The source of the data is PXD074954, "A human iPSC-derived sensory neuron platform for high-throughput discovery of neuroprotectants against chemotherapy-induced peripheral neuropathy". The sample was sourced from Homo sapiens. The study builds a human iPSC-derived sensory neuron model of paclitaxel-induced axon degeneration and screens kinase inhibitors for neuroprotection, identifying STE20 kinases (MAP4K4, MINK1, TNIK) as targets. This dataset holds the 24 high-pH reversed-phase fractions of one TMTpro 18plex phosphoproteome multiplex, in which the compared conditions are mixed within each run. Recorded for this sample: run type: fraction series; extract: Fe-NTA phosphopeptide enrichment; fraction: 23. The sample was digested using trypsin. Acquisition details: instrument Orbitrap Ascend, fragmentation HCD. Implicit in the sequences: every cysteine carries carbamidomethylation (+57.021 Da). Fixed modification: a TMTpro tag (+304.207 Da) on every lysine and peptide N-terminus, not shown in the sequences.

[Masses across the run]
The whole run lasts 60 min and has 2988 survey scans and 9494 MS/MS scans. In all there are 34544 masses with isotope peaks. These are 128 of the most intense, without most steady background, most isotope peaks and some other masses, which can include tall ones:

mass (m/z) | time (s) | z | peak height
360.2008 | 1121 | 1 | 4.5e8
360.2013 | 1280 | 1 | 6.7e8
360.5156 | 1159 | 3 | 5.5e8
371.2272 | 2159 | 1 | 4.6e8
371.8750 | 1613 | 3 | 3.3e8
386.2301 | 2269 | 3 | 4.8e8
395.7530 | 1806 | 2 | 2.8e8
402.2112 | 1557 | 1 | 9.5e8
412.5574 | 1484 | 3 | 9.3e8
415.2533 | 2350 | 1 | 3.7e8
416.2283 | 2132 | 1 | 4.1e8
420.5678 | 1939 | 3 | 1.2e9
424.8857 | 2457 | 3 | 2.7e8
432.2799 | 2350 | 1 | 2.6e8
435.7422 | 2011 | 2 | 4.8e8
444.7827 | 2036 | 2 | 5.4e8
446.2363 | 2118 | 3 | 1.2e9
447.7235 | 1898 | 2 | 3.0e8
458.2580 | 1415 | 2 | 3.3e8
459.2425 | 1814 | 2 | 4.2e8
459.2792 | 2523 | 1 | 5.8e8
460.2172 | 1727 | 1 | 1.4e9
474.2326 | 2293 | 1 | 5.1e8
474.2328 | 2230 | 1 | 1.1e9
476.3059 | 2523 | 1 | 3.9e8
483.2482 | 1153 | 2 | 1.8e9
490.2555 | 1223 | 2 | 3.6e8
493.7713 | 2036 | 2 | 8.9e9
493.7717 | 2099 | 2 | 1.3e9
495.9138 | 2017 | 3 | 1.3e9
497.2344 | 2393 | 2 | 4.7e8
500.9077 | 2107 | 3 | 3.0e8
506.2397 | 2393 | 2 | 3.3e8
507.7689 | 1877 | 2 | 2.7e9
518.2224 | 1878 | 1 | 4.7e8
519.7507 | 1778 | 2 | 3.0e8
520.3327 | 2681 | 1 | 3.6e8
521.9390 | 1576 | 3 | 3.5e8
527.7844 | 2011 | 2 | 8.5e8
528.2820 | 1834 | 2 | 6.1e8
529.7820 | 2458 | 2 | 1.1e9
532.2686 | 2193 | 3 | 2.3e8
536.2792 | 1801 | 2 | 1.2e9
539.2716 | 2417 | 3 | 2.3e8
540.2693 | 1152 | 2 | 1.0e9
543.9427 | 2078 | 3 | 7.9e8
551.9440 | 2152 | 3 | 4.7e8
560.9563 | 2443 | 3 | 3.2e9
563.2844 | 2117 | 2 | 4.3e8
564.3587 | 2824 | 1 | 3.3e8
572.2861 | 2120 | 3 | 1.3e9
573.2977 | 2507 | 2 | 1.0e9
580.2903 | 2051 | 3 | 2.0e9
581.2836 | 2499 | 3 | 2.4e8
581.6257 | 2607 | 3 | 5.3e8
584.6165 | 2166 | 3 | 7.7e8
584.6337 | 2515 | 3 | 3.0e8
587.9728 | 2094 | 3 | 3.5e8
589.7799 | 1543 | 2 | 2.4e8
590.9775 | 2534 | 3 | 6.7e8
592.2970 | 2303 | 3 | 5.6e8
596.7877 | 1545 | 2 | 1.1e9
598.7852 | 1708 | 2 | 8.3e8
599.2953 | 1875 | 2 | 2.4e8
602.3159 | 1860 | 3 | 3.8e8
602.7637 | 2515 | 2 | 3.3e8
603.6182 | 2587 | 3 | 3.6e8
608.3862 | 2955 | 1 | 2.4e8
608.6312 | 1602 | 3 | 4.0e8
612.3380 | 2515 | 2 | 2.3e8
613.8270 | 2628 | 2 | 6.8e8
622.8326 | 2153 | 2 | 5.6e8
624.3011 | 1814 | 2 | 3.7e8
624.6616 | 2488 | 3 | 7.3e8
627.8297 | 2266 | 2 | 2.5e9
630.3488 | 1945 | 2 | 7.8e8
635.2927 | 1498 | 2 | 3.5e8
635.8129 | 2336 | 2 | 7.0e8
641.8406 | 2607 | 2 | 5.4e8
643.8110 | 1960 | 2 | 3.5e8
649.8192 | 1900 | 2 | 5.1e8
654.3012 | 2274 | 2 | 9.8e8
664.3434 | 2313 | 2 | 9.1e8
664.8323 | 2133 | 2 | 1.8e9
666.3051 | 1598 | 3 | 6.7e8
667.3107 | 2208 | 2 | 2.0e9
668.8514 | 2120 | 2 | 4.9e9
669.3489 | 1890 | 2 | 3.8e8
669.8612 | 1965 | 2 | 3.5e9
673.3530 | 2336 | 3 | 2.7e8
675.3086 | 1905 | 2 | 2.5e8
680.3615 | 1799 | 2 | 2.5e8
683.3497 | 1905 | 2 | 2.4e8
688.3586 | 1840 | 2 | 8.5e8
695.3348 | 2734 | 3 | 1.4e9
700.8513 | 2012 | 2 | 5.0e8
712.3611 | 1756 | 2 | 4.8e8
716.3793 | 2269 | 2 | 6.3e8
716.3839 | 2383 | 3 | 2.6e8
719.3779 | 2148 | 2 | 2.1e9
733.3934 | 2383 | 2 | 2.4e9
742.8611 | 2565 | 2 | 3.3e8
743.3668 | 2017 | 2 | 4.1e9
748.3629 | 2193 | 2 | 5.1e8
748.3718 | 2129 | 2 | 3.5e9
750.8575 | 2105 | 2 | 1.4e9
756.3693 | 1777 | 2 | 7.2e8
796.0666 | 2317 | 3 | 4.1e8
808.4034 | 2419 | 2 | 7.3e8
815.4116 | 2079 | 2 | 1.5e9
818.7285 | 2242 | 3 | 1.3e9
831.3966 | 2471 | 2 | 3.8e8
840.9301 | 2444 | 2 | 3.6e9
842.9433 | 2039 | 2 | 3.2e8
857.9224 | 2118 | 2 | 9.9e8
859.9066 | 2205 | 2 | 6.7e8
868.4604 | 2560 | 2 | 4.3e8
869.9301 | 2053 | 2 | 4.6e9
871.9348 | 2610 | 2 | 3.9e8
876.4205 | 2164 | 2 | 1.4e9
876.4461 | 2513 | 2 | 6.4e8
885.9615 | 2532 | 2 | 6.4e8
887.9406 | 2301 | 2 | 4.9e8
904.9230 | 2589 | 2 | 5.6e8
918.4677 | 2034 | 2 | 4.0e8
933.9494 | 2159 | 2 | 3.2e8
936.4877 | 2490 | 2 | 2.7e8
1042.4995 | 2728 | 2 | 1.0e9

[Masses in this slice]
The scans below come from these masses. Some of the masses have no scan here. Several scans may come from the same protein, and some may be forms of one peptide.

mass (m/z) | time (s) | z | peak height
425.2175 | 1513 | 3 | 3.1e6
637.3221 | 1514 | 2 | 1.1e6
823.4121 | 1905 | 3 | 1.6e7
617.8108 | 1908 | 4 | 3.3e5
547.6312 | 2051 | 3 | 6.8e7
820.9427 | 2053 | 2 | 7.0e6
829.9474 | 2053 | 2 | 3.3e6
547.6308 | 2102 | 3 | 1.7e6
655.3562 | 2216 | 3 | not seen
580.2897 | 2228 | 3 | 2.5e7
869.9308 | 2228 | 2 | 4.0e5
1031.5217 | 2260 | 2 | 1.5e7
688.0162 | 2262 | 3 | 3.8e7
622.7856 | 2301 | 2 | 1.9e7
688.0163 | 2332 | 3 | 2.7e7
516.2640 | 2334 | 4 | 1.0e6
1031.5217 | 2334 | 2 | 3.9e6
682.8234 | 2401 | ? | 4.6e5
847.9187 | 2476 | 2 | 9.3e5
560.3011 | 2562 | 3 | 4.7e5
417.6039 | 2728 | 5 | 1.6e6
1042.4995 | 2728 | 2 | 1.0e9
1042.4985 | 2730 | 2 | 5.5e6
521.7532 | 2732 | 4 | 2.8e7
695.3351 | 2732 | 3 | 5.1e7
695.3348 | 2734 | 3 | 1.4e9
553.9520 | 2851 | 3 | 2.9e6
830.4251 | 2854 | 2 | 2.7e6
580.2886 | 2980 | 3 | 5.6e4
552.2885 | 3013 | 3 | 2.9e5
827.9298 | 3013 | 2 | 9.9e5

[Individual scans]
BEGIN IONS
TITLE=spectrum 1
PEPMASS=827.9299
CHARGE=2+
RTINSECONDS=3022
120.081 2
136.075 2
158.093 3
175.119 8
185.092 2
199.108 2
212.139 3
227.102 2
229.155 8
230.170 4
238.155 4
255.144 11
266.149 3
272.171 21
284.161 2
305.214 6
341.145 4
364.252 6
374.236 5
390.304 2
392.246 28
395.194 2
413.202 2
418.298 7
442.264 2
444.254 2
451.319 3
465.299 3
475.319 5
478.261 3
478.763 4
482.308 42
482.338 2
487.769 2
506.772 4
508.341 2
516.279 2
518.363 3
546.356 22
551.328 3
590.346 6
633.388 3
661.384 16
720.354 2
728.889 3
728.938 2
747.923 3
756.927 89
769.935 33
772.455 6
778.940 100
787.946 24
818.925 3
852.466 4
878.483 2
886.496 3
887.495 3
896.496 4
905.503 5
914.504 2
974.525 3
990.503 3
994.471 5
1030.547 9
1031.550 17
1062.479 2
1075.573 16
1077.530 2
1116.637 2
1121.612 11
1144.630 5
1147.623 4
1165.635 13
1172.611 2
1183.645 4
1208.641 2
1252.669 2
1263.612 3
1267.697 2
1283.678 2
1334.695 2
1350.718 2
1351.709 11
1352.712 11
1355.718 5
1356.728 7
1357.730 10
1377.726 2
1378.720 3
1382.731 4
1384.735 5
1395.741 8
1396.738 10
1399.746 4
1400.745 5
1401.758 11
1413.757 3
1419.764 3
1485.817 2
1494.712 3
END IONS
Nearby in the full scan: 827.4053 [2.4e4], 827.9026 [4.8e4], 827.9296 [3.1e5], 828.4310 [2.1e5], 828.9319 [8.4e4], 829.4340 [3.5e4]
Interpretation: SPTAPFTS[Phospho]PLPR
Confidence in the match: 98%
Source protein: Peroxisomal membrane protein 11C (PEX11G, Q96HA9)
Ion assignments: F immonium = 120.081, y1-NH3 = 158.093, y1 = 175.119, y2-NH3 = 255.144, y2 = 272.171, whole tag = 305.214, a1 = 364.252, b1 = 392.246, y4 = 482.308, y5-H3PO4 = 551.328, b3 = 590.346, a4 = 633.388, b4 = 661.384, precursor-H3PO4++ = 778.940, precursor-H2O++ = 818.925, b6-H2O = 887.495, y8-H3PO4 = 896.496, b6 = 905.503, y8 = 994.471, b8-H3PO4 = 1075.573, y11-H3PO4 = 1165.635, y11 = 1263.612

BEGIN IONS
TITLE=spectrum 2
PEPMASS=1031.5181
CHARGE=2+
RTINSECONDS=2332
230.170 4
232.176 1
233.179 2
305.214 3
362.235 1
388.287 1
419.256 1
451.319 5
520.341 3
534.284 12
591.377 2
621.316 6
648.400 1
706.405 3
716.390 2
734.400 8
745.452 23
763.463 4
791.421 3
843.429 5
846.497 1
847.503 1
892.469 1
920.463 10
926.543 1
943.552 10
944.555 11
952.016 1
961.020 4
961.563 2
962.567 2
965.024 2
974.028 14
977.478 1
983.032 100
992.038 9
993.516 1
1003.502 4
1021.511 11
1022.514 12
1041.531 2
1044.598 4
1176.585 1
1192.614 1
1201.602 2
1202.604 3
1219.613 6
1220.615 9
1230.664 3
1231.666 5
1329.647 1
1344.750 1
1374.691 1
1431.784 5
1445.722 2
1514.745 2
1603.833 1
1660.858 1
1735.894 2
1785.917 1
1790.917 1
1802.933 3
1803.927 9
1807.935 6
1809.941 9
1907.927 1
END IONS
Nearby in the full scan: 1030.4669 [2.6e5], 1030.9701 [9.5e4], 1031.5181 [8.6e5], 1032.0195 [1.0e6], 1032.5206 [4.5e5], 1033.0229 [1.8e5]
Interpretation: GGDSIGETPTPGAS[Phospho]K
Confidence in the match: 99%
Source protein: Splicing factor 3B subunit 1 (SF3B1, O75533)
Ion assignments: whole tag = 305.214, b1 = 362.235, b2 = 419.256, y1 = 451.319, y2-H3PO4 = 520.341, b3 = 534.284, y3-H3PO4 = 591.377, b4 = 621.316, y4-H3PO4 = 648.400, a5 = 706.405, b5-H2O = 716.390, b5 = 734.400, y5-H3PO4 = 745.452, b6 = 791.421, y5 = 843.429, y6-H3PO4 = 846.497, y6-H3PO4 isotope = 847.503, a7 = 892.469, b7 = 920.463, y7-H3PO4 = 943.552, y7-H3PO4 isotope = 944.555, a8 = 993.516, b8-H2O = 1003.502, b8 = 1021.511, precursor-H2O++ = 1022.514, y7 = 1041.531, y8-H3PO4 = 1044.598, b10-H2O = 1201.602, b10 = 1219.613, b10 isotope = 1220.615, y10-H3PO4 = 1230.664

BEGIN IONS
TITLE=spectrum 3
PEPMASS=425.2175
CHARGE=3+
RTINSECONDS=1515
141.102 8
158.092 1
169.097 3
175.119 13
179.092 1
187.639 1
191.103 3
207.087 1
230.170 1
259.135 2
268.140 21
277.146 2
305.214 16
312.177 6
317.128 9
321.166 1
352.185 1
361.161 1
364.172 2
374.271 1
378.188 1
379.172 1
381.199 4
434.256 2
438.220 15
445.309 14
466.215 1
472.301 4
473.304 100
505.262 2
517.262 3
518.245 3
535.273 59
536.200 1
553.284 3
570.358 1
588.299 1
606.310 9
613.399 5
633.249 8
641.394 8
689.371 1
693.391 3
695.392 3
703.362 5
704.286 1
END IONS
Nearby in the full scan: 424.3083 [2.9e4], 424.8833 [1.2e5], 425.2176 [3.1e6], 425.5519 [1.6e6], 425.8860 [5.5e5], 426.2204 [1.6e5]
Interpretation: PAPAPGS[Phospho]HR
Confidence in the match: 99%
Source protein: Serine/arginine repetitive matrix protein 2 (SRRM2, Q9UQ35)
Ion assignments: internal-AP-CO = 141.102, y1-NH3 = 158.092, internal-AP = 169.097, y1 = 175.119, y3-H3PO4++ = 191.103, y5-H3PO4++ = 268.140, whole tag = 305.214, y2 = 312.177, y5++ = 317.128, y7-H3PO4++ = 352.185, a1 = 374.271, y3-H3PO4 = 381.199, y4-H3PO4 = 438.220, a2 = 445.309, b2 = 473.304, y5-H3PO4 = 535.273, y4 = 536.200, b3 = 570.358, y6-H3PO4 = 606.310, a4 = 613.399, y5 = 633.249, b4 = 641.394, y7-H3PO4 = 703.362, y6 = 704.286

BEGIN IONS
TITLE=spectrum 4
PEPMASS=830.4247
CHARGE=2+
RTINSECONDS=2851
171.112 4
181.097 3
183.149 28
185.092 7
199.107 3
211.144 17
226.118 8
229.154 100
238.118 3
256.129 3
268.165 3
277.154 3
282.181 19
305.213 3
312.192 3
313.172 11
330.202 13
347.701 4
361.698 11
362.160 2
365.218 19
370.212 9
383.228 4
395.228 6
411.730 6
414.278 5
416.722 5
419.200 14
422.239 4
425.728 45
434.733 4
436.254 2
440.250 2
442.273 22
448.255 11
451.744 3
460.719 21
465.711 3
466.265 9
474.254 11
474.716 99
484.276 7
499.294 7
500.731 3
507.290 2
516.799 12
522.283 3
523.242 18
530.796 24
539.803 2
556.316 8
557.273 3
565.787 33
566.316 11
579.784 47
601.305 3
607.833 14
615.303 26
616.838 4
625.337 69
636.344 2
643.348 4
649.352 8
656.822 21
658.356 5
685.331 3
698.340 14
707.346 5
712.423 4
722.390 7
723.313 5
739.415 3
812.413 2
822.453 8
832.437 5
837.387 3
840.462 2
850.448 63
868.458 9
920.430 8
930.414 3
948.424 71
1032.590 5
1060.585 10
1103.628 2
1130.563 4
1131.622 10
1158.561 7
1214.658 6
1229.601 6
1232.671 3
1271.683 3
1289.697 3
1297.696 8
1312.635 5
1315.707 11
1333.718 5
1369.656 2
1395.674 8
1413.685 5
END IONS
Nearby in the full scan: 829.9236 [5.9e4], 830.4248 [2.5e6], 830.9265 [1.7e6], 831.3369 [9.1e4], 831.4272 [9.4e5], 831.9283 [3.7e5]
Interpretation: HGGS[Phospho]PQPLATTPL
Confidence in the match: 99%
Source protein: Serine/arginine repetitive matrix protein 2 (SRRM2, Q9UQ35)
Ion assignments: internal-TP-CO = 171.112, internal-TP-H2O = 181.097, internal-TP = 199.107, y2-H2O = 211.144, internal-PQ = 226.118, y2 = 229.154, internal-PLA = 282.181, whole tag = 305.213, y3-H2O = 312.192, y3 = 330.202, internal-PLAT = 383.228, a1 = 414.278, b6-H3PO4++ = 425.728, internal-PQPL = 436.254, b1 = 442.273, b6-H2O++ = 465.711, b7-H3PO4++ = 474.254, b6++ = 474.716, y5-H2O = 484.276, b2 = 499.294, internal-PQPLA = 507.290, b7++ = 523.242, b8-H3PO4++ = 530.796, b3 = 556.316, b9-H3PO4++ = 566.316, b8++ = 579.784, b9++ = 615.303, b10-H3PO4++ = 616.838, b4-H3PO4 = 625.337, b10-H2O++ = 656.822, b11-H2O++ = 707.346, y7 = 712.423, b5-H3PO4 = 722.390, b4 = 723.313, b6-H3PO4 = 850.448, a6 = 920.430, b6-H2O = 930.414, b6 = 948.424, b8-H3PO4 = 1060.585, a8 = 1130.563, b9-H3PO4 = 1131.622, b8 = 1158.561, b9 = 1229.601, b10-H3PO4 = 1232.671, b10-H2O = 1312.635, b11-H3PO4 = 1333.718, b11-H2O = 1413.685

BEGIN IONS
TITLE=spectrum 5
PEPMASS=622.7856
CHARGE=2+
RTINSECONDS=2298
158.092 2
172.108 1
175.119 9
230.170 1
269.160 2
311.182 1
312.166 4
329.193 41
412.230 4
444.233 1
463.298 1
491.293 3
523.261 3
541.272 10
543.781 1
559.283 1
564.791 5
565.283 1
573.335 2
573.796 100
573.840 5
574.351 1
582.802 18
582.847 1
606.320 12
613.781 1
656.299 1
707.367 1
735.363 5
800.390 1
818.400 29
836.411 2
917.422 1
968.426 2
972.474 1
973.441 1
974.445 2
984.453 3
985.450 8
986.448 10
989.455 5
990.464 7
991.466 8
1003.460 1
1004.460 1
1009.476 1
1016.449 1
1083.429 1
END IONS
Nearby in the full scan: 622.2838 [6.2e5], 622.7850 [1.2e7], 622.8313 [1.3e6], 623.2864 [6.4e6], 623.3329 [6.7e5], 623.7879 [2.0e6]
Interpretation: WDET[Phospho]PGR
Confidence in the match: 99%
Source protein: Splicing factor 3B subunit 1 (SF3B1, O75533)
Ion assignments: y1-NH3 = 158.092, y1 = 175.119, y3-H2O = 311.182, y3-NH3 = 312.166, y3 = 329.193, y4-H3PO4 = 412.230, a1 = 463.298, b1 = 491.293, y5-H3PO4 = 541.272, precursor-H3PO4++ = 573.796, b2 = 606.320, precursor-H2O++ = 613.781, y6-H3PO4 = 656.299, a3 = 707.367, b3 = 735.363, b4-H3PO4 = 818.400, b6-H3PO4 = 972.474

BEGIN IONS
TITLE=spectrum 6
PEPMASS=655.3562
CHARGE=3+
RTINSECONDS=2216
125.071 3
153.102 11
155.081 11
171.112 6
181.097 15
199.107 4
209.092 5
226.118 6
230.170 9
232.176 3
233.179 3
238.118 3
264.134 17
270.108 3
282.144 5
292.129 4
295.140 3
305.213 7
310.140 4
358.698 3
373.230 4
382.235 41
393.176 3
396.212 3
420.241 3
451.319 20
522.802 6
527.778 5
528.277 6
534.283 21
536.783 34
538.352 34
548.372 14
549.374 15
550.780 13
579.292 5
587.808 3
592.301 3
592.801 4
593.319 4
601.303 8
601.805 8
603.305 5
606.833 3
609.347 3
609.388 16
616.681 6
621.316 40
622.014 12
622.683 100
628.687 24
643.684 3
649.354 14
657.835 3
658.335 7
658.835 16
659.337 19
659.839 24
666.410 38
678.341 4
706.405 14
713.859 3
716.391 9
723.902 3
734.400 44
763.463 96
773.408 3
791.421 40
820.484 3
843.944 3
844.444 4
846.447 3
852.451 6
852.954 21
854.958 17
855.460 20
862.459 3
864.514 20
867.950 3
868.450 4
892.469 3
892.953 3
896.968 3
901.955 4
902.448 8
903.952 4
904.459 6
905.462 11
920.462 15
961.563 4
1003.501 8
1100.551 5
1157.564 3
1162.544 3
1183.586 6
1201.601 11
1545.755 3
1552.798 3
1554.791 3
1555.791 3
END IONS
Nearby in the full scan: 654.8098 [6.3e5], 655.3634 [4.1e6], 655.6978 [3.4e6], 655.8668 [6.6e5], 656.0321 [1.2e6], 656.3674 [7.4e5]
Compared with scan 2, the neutral mass is about 97.97 Da lighter. Recurring here: that scan's b3, b4, b5, b6, b7 and y1.
Interpretation: GGDSIGET[Dehydrated]PTPGASK
Confidence in the match: 90%
Source protein: Splicing factor 3B subunit 1 (SF3B1, O75533)
Ion assignments: internal-T[Dehydrated]P-CO = 153.102, internal-PG = 155.081, internal-IG = 171.112, internal-T[Dehydrated]P = 181.097, internal-PT = 199.107, internal-PGA = 226.118, internal-T[Dehydrated]PT-H2O = 264.134, internal-GET[Dehydrated] = 270.108, internal-T[Dehydrated]PT = 282.144, internal-ET[Dehydrated]P-H2O = 292.129, whole tag = 305.213, internal-ET[Dehydrated]P = 310.140, y5-H2O++ = 373.230, y5++ = 382.235, y1 = 451.319, y8++ = 522.802, b3 = 534.283, y2 = 538.352, a4 = 593.319, b4-H2O = 603.305, y10-H2O++ = 606.833, y3 = 609.388, b4 = 621.316, precursor-H2O+++ = 649.354, y4 = 666.410, a5 = 706.405, b5-H2O = 716.391, b5 = 734.400, y5 = 763.463, y13++ = 773.408, b6 = 791.421, y6 = 864.514, a7 = 892.469, b7-H2O = 902.448, b7 = 920.462, y7 = 961.563, b8 = 1003.501, b9 = 1100.551, b10-H2O = 1183.586, b10 = 1201.601

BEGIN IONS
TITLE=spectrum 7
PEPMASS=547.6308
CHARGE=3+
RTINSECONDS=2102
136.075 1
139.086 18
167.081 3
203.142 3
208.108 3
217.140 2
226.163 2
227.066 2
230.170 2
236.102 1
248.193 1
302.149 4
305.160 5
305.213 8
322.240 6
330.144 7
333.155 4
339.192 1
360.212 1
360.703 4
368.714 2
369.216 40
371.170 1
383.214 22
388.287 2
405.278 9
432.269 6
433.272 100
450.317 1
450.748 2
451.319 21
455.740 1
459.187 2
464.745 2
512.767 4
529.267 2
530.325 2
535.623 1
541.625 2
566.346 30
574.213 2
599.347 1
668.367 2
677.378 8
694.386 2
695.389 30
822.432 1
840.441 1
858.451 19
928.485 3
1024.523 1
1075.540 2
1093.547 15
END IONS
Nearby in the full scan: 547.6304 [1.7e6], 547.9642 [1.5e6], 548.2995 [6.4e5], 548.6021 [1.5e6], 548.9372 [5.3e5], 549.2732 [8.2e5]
Interpretation: no confident match

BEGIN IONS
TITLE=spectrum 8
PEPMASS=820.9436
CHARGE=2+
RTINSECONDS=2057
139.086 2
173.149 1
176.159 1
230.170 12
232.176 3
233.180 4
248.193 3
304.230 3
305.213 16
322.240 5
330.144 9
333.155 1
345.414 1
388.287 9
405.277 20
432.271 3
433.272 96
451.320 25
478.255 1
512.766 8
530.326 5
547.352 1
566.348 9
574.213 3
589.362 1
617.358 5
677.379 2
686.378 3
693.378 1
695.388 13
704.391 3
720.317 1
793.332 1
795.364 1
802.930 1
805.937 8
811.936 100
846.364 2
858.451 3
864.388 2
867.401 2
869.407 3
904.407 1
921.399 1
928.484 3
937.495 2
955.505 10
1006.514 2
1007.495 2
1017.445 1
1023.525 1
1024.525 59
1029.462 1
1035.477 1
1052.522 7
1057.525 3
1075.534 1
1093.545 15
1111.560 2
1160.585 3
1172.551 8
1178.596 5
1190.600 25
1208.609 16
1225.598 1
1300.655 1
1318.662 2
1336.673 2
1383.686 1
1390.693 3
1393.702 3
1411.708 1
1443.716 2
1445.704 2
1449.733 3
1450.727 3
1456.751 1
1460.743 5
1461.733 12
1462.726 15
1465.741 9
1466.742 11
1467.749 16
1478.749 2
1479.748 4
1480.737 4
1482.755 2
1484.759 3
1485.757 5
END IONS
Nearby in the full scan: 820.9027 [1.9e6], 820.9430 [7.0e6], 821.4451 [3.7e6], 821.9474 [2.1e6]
Interpretation: QPSS[Dehydrated]PYEDK
Confidence in the match: 90%
Source protein: Serine/arginine repetitive matrix protein 2 (SRRM2, Q9UQ35)
Ion assignments: whole tag = 305.213, internal-S[Dehydrated]PY = 330.144, a1 = 405.277, b1 = 433.272, y1 = 451.320, y5++ = 478.255, y6++ = 512.766, b2 = 530.326, y2 = 566.348, a3 = 589.362, b3 = 617.358, y3-H2O = 677.379, b4 = 686.378, y3 = 695.388, precursor-H2O++ = 811.936, y4 = 858.451, b6-H2O = 928.484, y5-H2O = 937.495, y5 = 955.505, y6-H2O = 1006.514, y6-NH3 = 1007.495, y6 = 1024.525, b7-H2O = 1057.525, b7 = 1075.534, y7-H2O = 1093.545, y7 = 1111.560, b8-H2O = 1172.551, y8-H2O = 1190.600, y8 = 1208.609

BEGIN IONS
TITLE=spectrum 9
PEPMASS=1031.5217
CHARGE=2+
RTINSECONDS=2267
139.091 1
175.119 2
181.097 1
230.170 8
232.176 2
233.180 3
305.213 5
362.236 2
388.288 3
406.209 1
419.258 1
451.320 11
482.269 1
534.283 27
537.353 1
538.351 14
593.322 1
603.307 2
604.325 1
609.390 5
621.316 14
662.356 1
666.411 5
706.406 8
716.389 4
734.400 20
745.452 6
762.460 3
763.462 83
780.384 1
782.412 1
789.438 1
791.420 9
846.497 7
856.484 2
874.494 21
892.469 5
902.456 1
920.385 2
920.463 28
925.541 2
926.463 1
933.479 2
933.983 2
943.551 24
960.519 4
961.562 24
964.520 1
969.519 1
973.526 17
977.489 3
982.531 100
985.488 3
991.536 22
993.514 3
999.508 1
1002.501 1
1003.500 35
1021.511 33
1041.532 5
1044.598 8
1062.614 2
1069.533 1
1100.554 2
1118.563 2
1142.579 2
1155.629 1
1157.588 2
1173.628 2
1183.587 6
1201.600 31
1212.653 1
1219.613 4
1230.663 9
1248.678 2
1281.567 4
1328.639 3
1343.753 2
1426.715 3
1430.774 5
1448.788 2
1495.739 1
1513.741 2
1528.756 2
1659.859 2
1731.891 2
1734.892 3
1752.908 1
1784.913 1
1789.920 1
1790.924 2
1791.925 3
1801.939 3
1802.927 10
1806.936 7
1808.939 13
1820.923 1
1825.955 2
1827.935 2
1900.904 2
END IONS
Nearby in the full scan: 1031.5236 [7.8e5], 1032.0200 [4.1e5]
Same precursor as scan 2. A modification may sit on another residue here, which would move the fragments between the two sites. Recurring here: scan 2's b3, b4, b5, b6, b7, b8, y1 and y7.
Interpretation: GGDSIGETPT[Phospho]PGASK
Confidence in the match: 99%
Source protein: Splicing factor 3B subunit 1 (SF3B1, O75533)
Ion assignments: whole tag = 305.213, b1 = 362.236, b2 = 419.258, y1 = 451.320, b3 = 534.283, y2 = 538.351, a4 = 593.322, b4-H2O = 603.307, y3 = 609.390, b4 = 621.316, y4 = 666.411, a5 = 706.406, b5-H2O = 716.389, b5 = 734.400, y5-H2O = 745.452, y5 = 763.462, b6 = 791.420, y6-H3PO4 = 846.497, a7 = 892.469, b7-H2O = 902.456, b7 = 920.463, y6-H2O = 926.463, y7-H3PO4 = 943.551, precursor-H3PO4++ = 982.531, a8 = 993.514, b8-H2O = 1003.500, b8 = 1021.511, y7 = 1041.532, y8-H3PO4 = 1044.598, b9-H2O = 1100.554, b9 = 1118.563, y8 = 1142.579, b10-H3PO4 = 1201.600, y10-H3PO4 = 1230.663, b10-H2O = 1281.567, y10 = 1328.639, y11-H3PO4 = 1343.753, b13-H3PO4 = 1426.715, y12-H3PO4 = 1430.774, b14-H3PO4 = 1513.741, y12 = 1528.756

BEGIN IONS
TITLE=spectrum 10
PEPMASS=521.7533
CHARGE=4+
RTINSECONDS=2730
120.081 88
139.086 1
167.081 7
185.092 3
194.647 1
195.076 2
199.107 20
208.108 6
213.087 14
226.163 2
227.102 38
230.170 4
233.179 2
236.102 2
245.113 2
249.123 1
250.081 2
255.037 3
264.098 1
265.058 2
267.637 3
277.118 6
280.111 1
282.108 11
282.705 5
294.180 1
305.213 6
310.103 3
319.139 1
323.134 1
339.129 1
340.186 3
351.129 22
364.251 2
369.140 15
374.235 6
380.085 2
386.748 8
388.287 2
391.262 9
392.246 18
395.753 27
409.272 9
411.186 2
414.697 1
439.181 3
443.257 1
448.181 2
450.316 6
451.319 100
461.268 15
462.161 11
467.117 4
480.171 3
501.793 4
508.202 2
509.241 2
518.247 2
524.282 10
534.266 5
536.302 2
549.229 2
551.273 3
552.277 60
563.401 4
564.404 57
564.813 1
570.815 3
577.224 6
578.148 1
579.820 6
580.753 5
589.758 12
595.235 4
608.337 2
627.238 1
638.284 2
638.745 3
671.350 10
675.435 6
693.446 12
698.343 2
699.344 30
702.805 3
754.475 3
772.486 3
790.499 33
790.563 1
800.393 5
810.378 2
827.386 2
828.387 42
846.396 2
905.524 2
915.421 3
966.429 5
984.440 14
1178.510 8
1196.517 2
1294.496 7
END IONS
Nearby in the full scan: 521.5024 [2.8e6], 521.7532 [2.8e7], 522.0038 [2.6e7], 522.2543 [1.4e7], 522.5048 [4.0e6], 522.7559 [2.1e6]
Interpretation: SCFESS[Phospho]PDPELK
Confidence in the match: 99%
Source protein: Serine/arginine repetitive matrix protein 2 (SRRM2, Q9UQ35)
Ion assignments: F immonium = 120.081, internal-PD-CO = 185.092, internal-PE-CO = 199.107, internal-PD = 213.087, y1++ = 226.163, internal-PE = 227.102, internal-FE-CO = 249.123, internal-SS[Phospho] = 255.037, internal-S[Phospho]P = 265.058, internal-FE = 277.118, y2++ = 282.705, whole tag = 305.213, internal-PEL = 340.186, a1 = 364.251, internal-S[Phospho]PD = 380.085, y4-H2O++ = 386.748, b1 = 392.246, y4++ = 395.753, internal-PDPE = 439.181, y1 = 451.319, internal-SS[Phospho]PD = 467.117, y6++ = 501.793, a2 = 524.282, b2-H2O = 534.266, y7-H3PO4++ = 536.302, b2 = 552.277, y2 = 564.404, y8-H3PO4++ = 579.820, a3 = 671.350, y3-H2O = 675.435, y3 = 693.446, b3 = 699.344, y4-H2O = 772.486, y4 = 790.499, a4 = 800.393, b4-H2O = 810.378, b4 = 828.387, y5 = 905.524, b5 = 915.421, b6-H3PO4 = 984.440, b8-H3PO4 = 1196.517, b8 = 1294.496

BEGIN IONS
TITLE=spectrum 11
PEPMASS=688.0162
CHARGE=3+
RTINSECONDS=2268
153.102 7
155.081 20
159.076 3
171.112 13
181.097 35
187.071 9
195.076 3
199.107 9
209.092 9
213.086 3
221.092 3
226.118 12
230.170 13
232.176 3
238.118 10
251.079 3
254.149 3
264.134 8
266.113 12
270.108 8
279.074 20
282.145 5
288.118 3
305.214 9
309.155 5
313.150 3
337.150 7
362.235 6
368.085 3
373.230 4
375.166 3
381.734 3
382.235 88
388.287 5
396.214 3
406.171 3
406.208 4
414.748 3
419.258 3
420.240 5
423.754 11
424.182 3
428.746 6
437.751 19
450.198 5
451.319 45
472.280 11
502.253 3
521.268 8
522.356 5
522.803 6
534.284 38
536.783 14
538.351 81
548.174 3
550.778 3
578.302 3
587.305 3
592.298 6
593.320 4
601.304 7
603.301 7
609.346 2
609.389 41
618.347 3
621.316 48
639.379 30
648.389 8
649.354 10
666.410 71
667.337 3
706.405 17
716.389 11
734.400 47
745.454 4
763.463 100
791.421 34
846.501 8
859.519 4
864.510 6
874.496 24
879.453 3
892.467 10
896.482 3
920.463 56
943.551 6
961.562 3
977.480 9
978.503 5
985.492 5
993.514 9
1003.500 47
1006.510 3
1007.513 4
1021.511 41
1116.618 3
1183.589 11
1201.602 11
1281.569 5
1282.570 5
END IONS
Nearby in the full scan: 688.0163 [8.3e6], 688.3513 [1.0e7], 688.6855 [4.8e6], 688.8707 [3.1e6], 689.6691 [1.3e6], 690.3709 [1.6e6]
The same neutral mass as scan 9, in a different charge state and at about the same time. Recurring here: scan 9's b6, b7, b8, y1, y2, y3, y4 and y5.
Interpretation: GGDSIGETPT[Phospho]PGASK
Confidence in the match: 75%
Other candidates: GGDSIGET[Phospho]PTPGASK (25%)
The fragments leave the site open.
Source protein: Splicing factor 3B subunit 1 (SF3B1, O75533)
Ion assignments for the leading candidate: internal-PG = 155.081, internal-AS = 159.076, internal-IG = 171.112, internal-TP-H2O = 181.097, internal-GE = 187.071, internal-TP = 199.107, internal-PGA = 226.118, internal-PT[Phospho]-CO = 251.079, internal-GET-H2O = 270.108, internal-PT[Phospho] = 279.074, internal-GET = 288.118, whole tag = 305.214, internal-PGAS = 313.150, b1 = 362.235, y5-H2O++ = 373.230, y5++ = 382.235, b2 = 419.258, y6-H3PO4++ = 423.754, y1 = 451.319, y7-H3PO4++ = 472.280, y7++ = 521.268, y8-H3PO4++ = 522.803, b3 = 534.284, y2 = 538.351, a4 = 593.320, b4-H2O = 603.301, y3 = 609.389, b4 = 621.316, y4 = 666.410, a5 = 706.405, b5-H2O = 716.389, b5 = 734.400, y5-H2O = 745.454, y5 = 763.463, b6 = 791.421, y6-H3PO4 = 846.501, a7 = 892.467, b7 = 920.463, y7-H3PO4 = 943.551, a8 = 993.514, b8-H2O = 1003.500, b8 = 1021.511, b10-H3PO4 = 1201.602, b10-H2O = 1281.569, b10-H2O isotope = 1282.570

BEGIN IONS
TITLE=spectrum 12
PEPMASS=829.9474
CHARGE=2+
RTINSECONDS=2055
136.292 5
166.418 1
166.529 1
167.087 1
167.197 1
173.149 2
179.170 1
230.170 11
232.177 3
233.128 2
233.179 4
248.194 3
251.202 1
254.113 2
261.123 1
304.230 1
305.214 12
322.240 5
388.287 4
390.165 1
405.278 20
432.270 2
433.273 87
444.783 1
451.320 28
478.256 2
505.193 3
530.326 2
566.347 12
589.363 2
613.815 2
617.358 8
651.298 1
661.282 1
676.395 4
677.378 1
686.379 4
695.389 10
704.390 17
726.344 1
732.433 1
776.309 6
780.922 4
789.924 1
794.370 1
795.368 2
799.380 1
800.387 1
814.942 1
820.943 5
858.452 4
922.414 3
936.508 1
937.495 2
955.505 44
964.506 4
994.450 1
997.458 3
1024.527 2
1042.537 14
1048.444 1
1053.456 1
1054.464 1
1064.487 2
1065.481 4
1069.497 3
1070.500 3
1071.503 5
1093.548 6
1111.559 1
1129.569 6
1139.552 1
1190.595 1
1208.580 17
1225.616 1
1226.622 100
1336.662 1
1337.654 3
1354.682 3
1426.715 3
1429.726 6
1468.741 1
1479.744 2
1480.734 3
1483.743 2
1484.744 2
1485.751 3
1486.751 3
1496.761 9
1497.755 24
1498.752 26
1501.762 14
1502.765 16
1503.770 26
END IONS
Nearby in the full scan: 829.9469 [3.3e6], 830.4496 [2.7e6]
Compared with scan 8, this peptide measures about 18.01 Da heavier. Recurring here: that scan's b2, b3, y1, y2, y3, y4, y5 and y5++. Moved by the same mass: that scan's b4 to 704.390, b7 to 1093.548, y6 to 1042.537, y7 to 1129.569, y8 to 1226.622.
Interpretation: QPSSPYEDK
Confidence in the match: 99%
Source protein: Serine/arginine repetitive matrix protein 2 (SRRM2, Q9UQ35)
Ion assignments: internal-PY-CO = 233.128, internal-PY = 261.123, whole tag = 305.214, internal-PYE = 390.165, a1 = 405.278, b1 = 433.273, y1 = 451.320, y5++ = 478.256, internal-PYED = 505.193, b2 = 530.326, y2 = 566.347, a3 = 589.363, y8++ = 613.815, b3 = 617.358, internal-PSSPYE = 661.282, a4 = 676.395, y3-H2O = 677.378, b4-H2O = 686.379, y3 = 695.389, b4 = 704.390, precursor-H2O++ = 820.943, y4 = 858.452, a6 = 936.508, y5-H2O = 937.495, y5 = 955.505, b6 = 964.506, y6-H2O = 1024.527, y6 = 1042.537, b7 = 1093.548, y7-H2O = 1111.559, y7 = 1129.569, b8 = 1208.580, y8 = 1226.622

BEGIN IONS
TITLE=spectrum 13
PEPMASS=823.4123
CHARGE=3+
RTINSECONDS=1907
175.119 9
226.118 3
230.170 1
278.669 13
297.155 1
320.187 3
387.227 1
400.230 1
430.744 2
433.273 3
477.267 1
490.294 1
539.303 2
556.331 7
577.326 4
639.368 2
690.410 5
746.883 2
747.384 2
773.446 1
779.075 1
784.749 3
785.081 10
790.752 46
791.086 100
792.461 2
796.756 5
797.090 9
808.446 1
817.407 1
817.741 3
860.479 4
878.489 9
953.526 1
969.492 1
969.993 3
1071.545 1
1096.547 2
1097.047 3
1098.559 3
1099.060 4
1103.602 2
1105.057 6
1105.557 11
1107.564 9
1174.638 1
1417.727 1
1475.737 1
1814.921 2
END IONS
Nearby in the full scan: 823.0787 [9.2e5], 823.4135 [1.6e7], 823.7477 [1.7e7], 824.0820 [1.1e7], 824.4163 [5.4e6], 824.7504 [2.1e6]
Interpretation: QGSITSPQANEQSVT[Phospho]PQRR
Confidence in the match: 98%
Source protein: Serine/arginine repetitive matrix protein 2 (SRRM2, Q9UQ35)
Ion assignments: y1 = 175.119, internal-PQ = 226.118, y4++ = 278.669, internal-PQA = 297.155, y5-H3PO4++ = 320.187, b1 = 433.273, y8-H3PO4++ = 477.267, b2 = 490.294, y4-NH3 = 539.303, y4 = 556.331, b3 = 577.326, y5-H3PO4 = 639.368, b4 = 690.410, y13-H3PO4++ = 746.883, y13-H3PO4++ isotope = 747.384, b5-H2O = 773.446, precursor-H3PO4+++ = 790.752, precursor-H3PO4+++ isotope = 791.086, precursor-H2O+++ = 817.407, precursor-NH3+++ = 817.741, b6-H2O = 860.479, b6 = 878.489, y8-H3PO4 = 953.526, y18-H3PO4++ = 969.492, y18-H3PO4++ isotope = 969.993, b18-H3PO4++ = 1098.559, b18-H3PO4++ isotope = 1099.060, b8 = 1103.602, b9 = 1174.638, b11 = 1417.727, b15-H3PO4 = 1814.921

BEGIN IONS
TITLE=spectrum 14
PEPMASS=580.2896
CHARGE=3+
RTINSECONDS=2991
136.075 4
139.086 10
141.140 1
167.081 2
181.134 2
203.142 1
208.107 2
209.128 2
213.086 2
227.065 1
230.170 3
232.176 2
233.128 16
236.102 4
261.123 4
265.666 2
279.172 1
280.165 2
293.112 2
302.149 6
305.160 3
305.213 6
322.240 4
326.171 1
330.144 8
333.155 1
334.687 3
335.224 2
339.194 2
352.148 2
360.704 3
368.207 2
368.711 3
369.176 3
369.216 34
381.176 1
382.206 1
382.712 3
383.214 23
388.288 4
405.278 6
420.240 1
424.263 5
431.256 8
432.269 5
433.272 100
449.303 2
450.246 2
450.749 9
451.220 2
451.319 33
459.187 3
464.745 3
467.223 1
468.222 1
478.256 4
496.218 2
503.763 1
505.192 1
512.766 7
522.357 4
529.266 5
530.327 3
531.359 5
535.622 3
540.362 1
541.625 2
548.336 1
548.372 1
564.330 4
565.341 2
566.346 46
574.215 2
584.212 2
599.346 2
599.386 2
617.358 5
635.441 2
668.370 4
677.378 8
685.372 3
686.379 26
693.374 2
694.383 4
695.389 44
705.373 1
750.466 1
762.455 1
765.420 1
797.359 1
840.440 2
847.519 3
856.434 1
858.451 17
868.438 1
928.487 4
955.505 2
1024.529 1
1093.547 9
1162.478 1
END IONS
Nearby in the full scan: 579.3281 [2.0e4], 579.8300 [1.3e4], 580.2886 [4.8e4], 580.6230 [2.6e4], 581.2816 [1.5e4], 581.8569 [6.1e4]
Relative to scan 12, the neutral mass is about 79.97 Da heavier. Shared peaks include scan 12's b2, b3, y1, y2, y3, y4, y5 and y5++.
Interpretation: QPSS[Phospho]PYEDK
Confidence in the match: 99%
Source protein: Serine/arginine repetitive matrix protein 2 (SRRM2, Q9UQ35)
Ion assignments: Y immonium = 136.075, internal-PY-CO = 233.128, internal-PY = 261.123, internal-YE = 293.112, whole tag = 305.213, y3-H2O++ = 339.194, a1 = 405.278, b1 = 433.272, y1 = 451.319, y5++ = 478.256, internal-PYED = 505.192, y6-H3PO4++ = 512.766, b2 = 530.327, y2-H2O = 548.336, y2 = 566.346, b3-H2O = 599.346, b3 = 617.358, y3-H2O = 677.378, b4-H3PO4 = 686.379, y3 = 695.389, y4-H2O = 840.440, y4 = 858.451, y5 = 955.505, y6-H3PO4 = 1024.529

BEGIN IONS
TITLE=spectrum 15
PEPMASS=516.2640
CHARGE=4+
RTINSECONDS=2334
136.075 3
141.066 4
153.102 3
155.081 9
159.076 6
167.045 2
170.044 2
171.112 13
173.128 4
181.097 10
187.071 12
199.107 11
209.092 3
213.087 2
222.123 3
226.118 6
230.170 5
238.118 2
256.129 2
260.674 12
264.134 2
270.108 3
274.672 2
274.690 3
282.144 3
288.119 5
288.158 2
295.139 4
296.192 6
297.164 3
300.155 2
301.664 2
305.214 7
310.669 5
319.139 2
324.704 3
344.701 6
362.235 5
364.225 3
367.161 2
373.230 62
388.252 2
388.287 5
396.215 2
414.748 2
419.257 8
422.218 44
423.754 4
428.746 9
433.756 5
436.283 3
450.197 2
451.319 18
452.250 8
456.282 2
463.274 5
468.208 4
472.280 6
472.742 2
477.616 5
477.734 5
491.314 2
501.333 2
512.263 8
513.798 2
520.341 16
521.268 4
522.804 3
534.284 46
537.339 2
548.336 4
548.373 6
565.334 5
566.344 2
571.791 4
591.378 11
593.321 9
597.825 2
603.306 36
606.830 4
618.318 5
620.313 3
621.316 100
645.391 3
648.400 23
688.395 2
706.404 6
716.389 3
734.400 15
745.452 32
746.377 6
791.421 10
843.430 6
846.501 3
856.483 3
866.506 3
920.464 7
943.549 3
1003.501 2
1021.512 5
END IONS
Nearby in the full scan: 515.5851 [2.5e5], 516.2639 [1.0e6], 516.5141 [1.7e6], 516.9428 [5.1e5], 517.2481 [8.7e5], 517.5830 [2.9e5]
Same neutral mass as scan 9, in a different charge state. A modification may sit on another residue here, which would move the fragments between the two sites. The peaks in common include scan 9's b2, b3, b4, b5, b6, b7, b8 and y1.
Interpretation: GGDSIGETPTPGAS[Phospho]K
Confidence in the match: 99%
Source protein: Splicing factor 3B subunit 1 (SF3B1, O75533)
Ion assignments: internal-PG = 155.081, internal-GE-CO = 159.076, internal-IG = 171.112, internal-TP-H2O = 181.097, internal-GE = 187.071, internal-TP = 199.107, internal-PGA = 226.118, internal-TPG-H2O = 238.118, internal-TPG = 256.129, y2-H3PO4++ = 260.674, internal-GET-H2O = 270.108, internal-IGE-H2O = 282.144, internal-GET = 288.119, y3-H3PO4++ = 296.192, internal-IGE = 300.155, whole tag = 305.214, y4-H3PO4++ = 324.704, b1 = 362.235, y5-H3PO4++ = 373.230, b2 = 419.257, y5++ = 422.218, y6-H3PO4++ = 423.754, y1 = 451.319, y7-H3PO4++ = 472.280, y6++ = 472.742, y7-H2O++ = 512.263, y2-H3PO4 = 520.341, y7++ = 521.268, y8-H3PO4++ = 522.804, b3 = 534.284, y8++ = 571.791, y3-H3PO4 = 591.378, a4 = 593.321, b4-H2O = 603.306, y2 = 618.318, b4 = 621.316, y4-H3PO4 = 648.400, a5 = 706.404, b5-H2O = 716.389, b5 = 734.400, y5-H3PO4 = 745.452, y4 = 746.377, b6 = 791.421, y5 = 843.430, y6-H3PO4 = 846.501, b7 = 920.464, y7-H3PO4 = 943.549, b8-H2O = 1003.501, b8 = 1021.512

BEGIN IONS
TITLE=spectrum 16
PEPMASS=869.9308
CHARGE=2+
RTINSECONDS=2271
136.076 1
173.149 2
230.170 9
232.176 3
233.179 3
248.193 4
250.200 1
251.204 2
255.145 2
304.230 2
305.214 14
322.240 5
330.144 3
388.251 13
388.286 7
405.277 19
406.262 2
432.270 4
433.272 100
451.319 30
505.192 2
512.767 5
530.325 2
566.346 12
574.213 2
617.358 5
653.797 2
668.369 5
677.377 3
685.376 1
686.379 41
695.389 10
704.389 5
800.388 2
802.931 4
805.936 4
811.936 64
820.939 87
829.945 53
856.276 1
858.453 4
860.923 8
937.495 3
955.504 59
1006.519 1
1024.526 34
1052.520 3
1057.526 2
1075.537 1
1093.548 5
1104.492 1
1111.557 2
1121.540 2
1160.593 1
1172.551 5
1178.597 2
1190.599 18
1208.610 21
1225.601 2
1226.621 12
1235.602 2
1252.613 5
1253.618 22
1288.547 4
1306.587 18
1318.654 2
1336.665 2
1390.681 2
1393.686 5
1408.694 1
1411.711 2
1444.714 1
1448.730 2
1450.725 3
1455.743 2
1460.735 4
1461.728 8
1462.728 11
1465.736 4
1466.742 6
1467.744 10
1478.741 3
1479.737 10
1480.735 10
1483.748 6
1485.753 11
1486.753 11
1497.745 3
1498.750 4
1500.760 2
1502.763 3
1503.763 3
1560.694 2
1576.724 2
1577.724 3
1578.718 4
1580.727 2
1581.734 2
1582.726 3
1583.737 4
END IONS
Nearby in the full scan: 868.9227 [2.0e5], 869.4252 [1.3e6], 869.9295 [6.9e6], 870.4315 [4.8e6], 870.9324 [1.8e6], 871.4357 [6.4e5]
Same neutral mass as scan 14, in a different charge state, but 12 min earlier. Recurring here: scan 14's b1, b2, b3, y1, y2, y3, y4 and y5.
Interpretation: QPSS[Phospho]PYEDK
Confidence in the match: 99%
Source protein: Serine/arginine repetitive matrix protein 2 (SRRM2, Q9UQ35)
Ion assignments: Y immonium = 136.076, whole tag = 305.214, a1 = 405.277, b1 = 433.272, y1 = 451.319, internal-PYED = 505.192, y6-H3PO4++ = 512.767, b2 = 530.325, y2 = 566.346, b3 = 617.358, y8++ = 653.797, y3-H2O = 677.377, b4-H3PO4 = 686.379, y3 = 695.389, precursor-H3PO4++ = 820.939, y4 = 858.453, precursor-H2O++ = 860.923, y5-H2O = 937.495, y5 = 955.504, y6-H3PO4 = 1024.526, b7-H3PO4 = 1075.537, y6-H2O = 1104.492, y7-H3PO4 = 1111.557, y8-H3PO4 = 1208.610, b8 = 1288.547, y8 = 1306.587

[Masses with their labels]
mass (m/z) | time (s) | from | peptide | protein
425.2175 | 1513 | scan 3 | PAPAPGS[Phospho]HR | SRRM2
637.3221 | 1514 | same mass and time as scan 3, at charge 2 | PAPAPGS[Phospho]HR | SRRM2
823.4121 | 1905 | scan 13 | QGSITSPQANEQSVT[Phospho]PQRR | SRRM2
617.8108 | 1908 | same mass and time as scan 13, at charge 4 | QGSITSPQANEQSVT[Phospho]PQRR | SRRM2
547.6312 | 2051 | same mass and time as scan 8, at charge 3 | QPSS[Dehydrated]PYEDK | SRRM2
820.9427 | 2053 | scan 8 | QPSS[Dehydrated]PYEDK | SRRM2
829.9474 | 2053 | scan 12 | QPSSPYEDK | SRRM2
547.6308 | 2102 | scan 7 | unassigned | -
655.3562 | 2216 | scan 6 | GGDSIGET[Dehydrated]PTPGASK | SF3B1
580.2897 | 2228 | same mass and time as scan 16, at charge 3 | QPSS[Phospho]PYEDK | SRRM2
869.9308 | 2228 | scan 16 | QPSS[Phospho]PYEDK | SRRM2
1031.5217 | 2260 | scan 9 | GGDSIGETPT[Phospho]PGASK | SF3B1
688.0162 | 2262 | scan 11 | GGDSIGETPT[Phospho]PGASK (site uncertain) | SF3B1
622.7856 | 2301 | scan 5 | WDET[Phospho]PGR | SF3B1
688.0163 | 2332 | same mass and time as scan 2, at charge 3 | GGDSIGETPTPGAS[Phospho]K | SF3B1
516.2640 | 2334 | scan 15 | GGDSIGETPTPGAS[Phospho]K | SF3B1
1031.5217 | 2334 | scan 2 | GGDSIGETPTPGAS[Phospho]K | SF3B1
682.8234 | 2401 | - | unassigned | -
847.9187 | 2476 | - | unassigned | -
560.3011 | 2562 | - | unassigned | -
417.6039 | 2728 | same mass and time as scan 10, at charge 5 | SCFESS[Phospho]PDPELK | SRRM2
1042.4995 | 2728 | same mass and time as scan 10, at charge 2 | SCFESS[Phospho]PDPELK | SRRM2
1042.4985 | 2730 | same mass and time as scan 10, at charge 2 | SCFESS[Phospho]PDPELK | SRRM2
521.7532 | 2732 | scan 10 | SCFESS[Phospho]PDPELK | SRRM2
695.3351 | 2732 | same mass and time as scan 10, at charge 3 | SCFESS[Phospho]PDPELK | SRRM2
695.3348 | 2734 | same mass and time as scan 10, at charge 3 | SCFESS[Phospho]PDPELK | SRRM2
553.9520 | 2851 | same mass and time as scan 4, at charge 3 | HGGS[Phospho]PQPLATTPL | SRRM2
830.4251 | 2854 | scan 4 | HGGS[Phospho]PQPLATTPL | SRRM2
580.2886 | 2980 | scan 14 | QPSS[Phospho]PYEDK | SRRM2
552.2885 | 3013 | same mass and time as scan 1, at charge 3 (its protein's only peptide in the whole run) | SPTAPFTS[Phospho]PLPR | PEX11G (rests on one peptide)
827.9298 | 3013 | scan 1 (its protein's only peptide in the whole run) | SPTAPFTS[Phospho]PLPR | PEX11G (rests on one peptide)

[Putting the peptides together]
- Scans 2, 5, 6, 9, 11 and 15: 2 peptides of Splicing factor 3B subunit 1 (SF3B1, O75533). These scans cover residues 232-238 and 319-333 of its 1304 residues.
- Scans 3, 4, 8, 10, 12, 13, 14 and 16: 5 peptides of Serine/arginine repetitive matrix protein 2 (SRRM2, Q9UQ35). These scans cover residues 330-338, 374-386, 443-451 and 852-882 of its 2752 residues.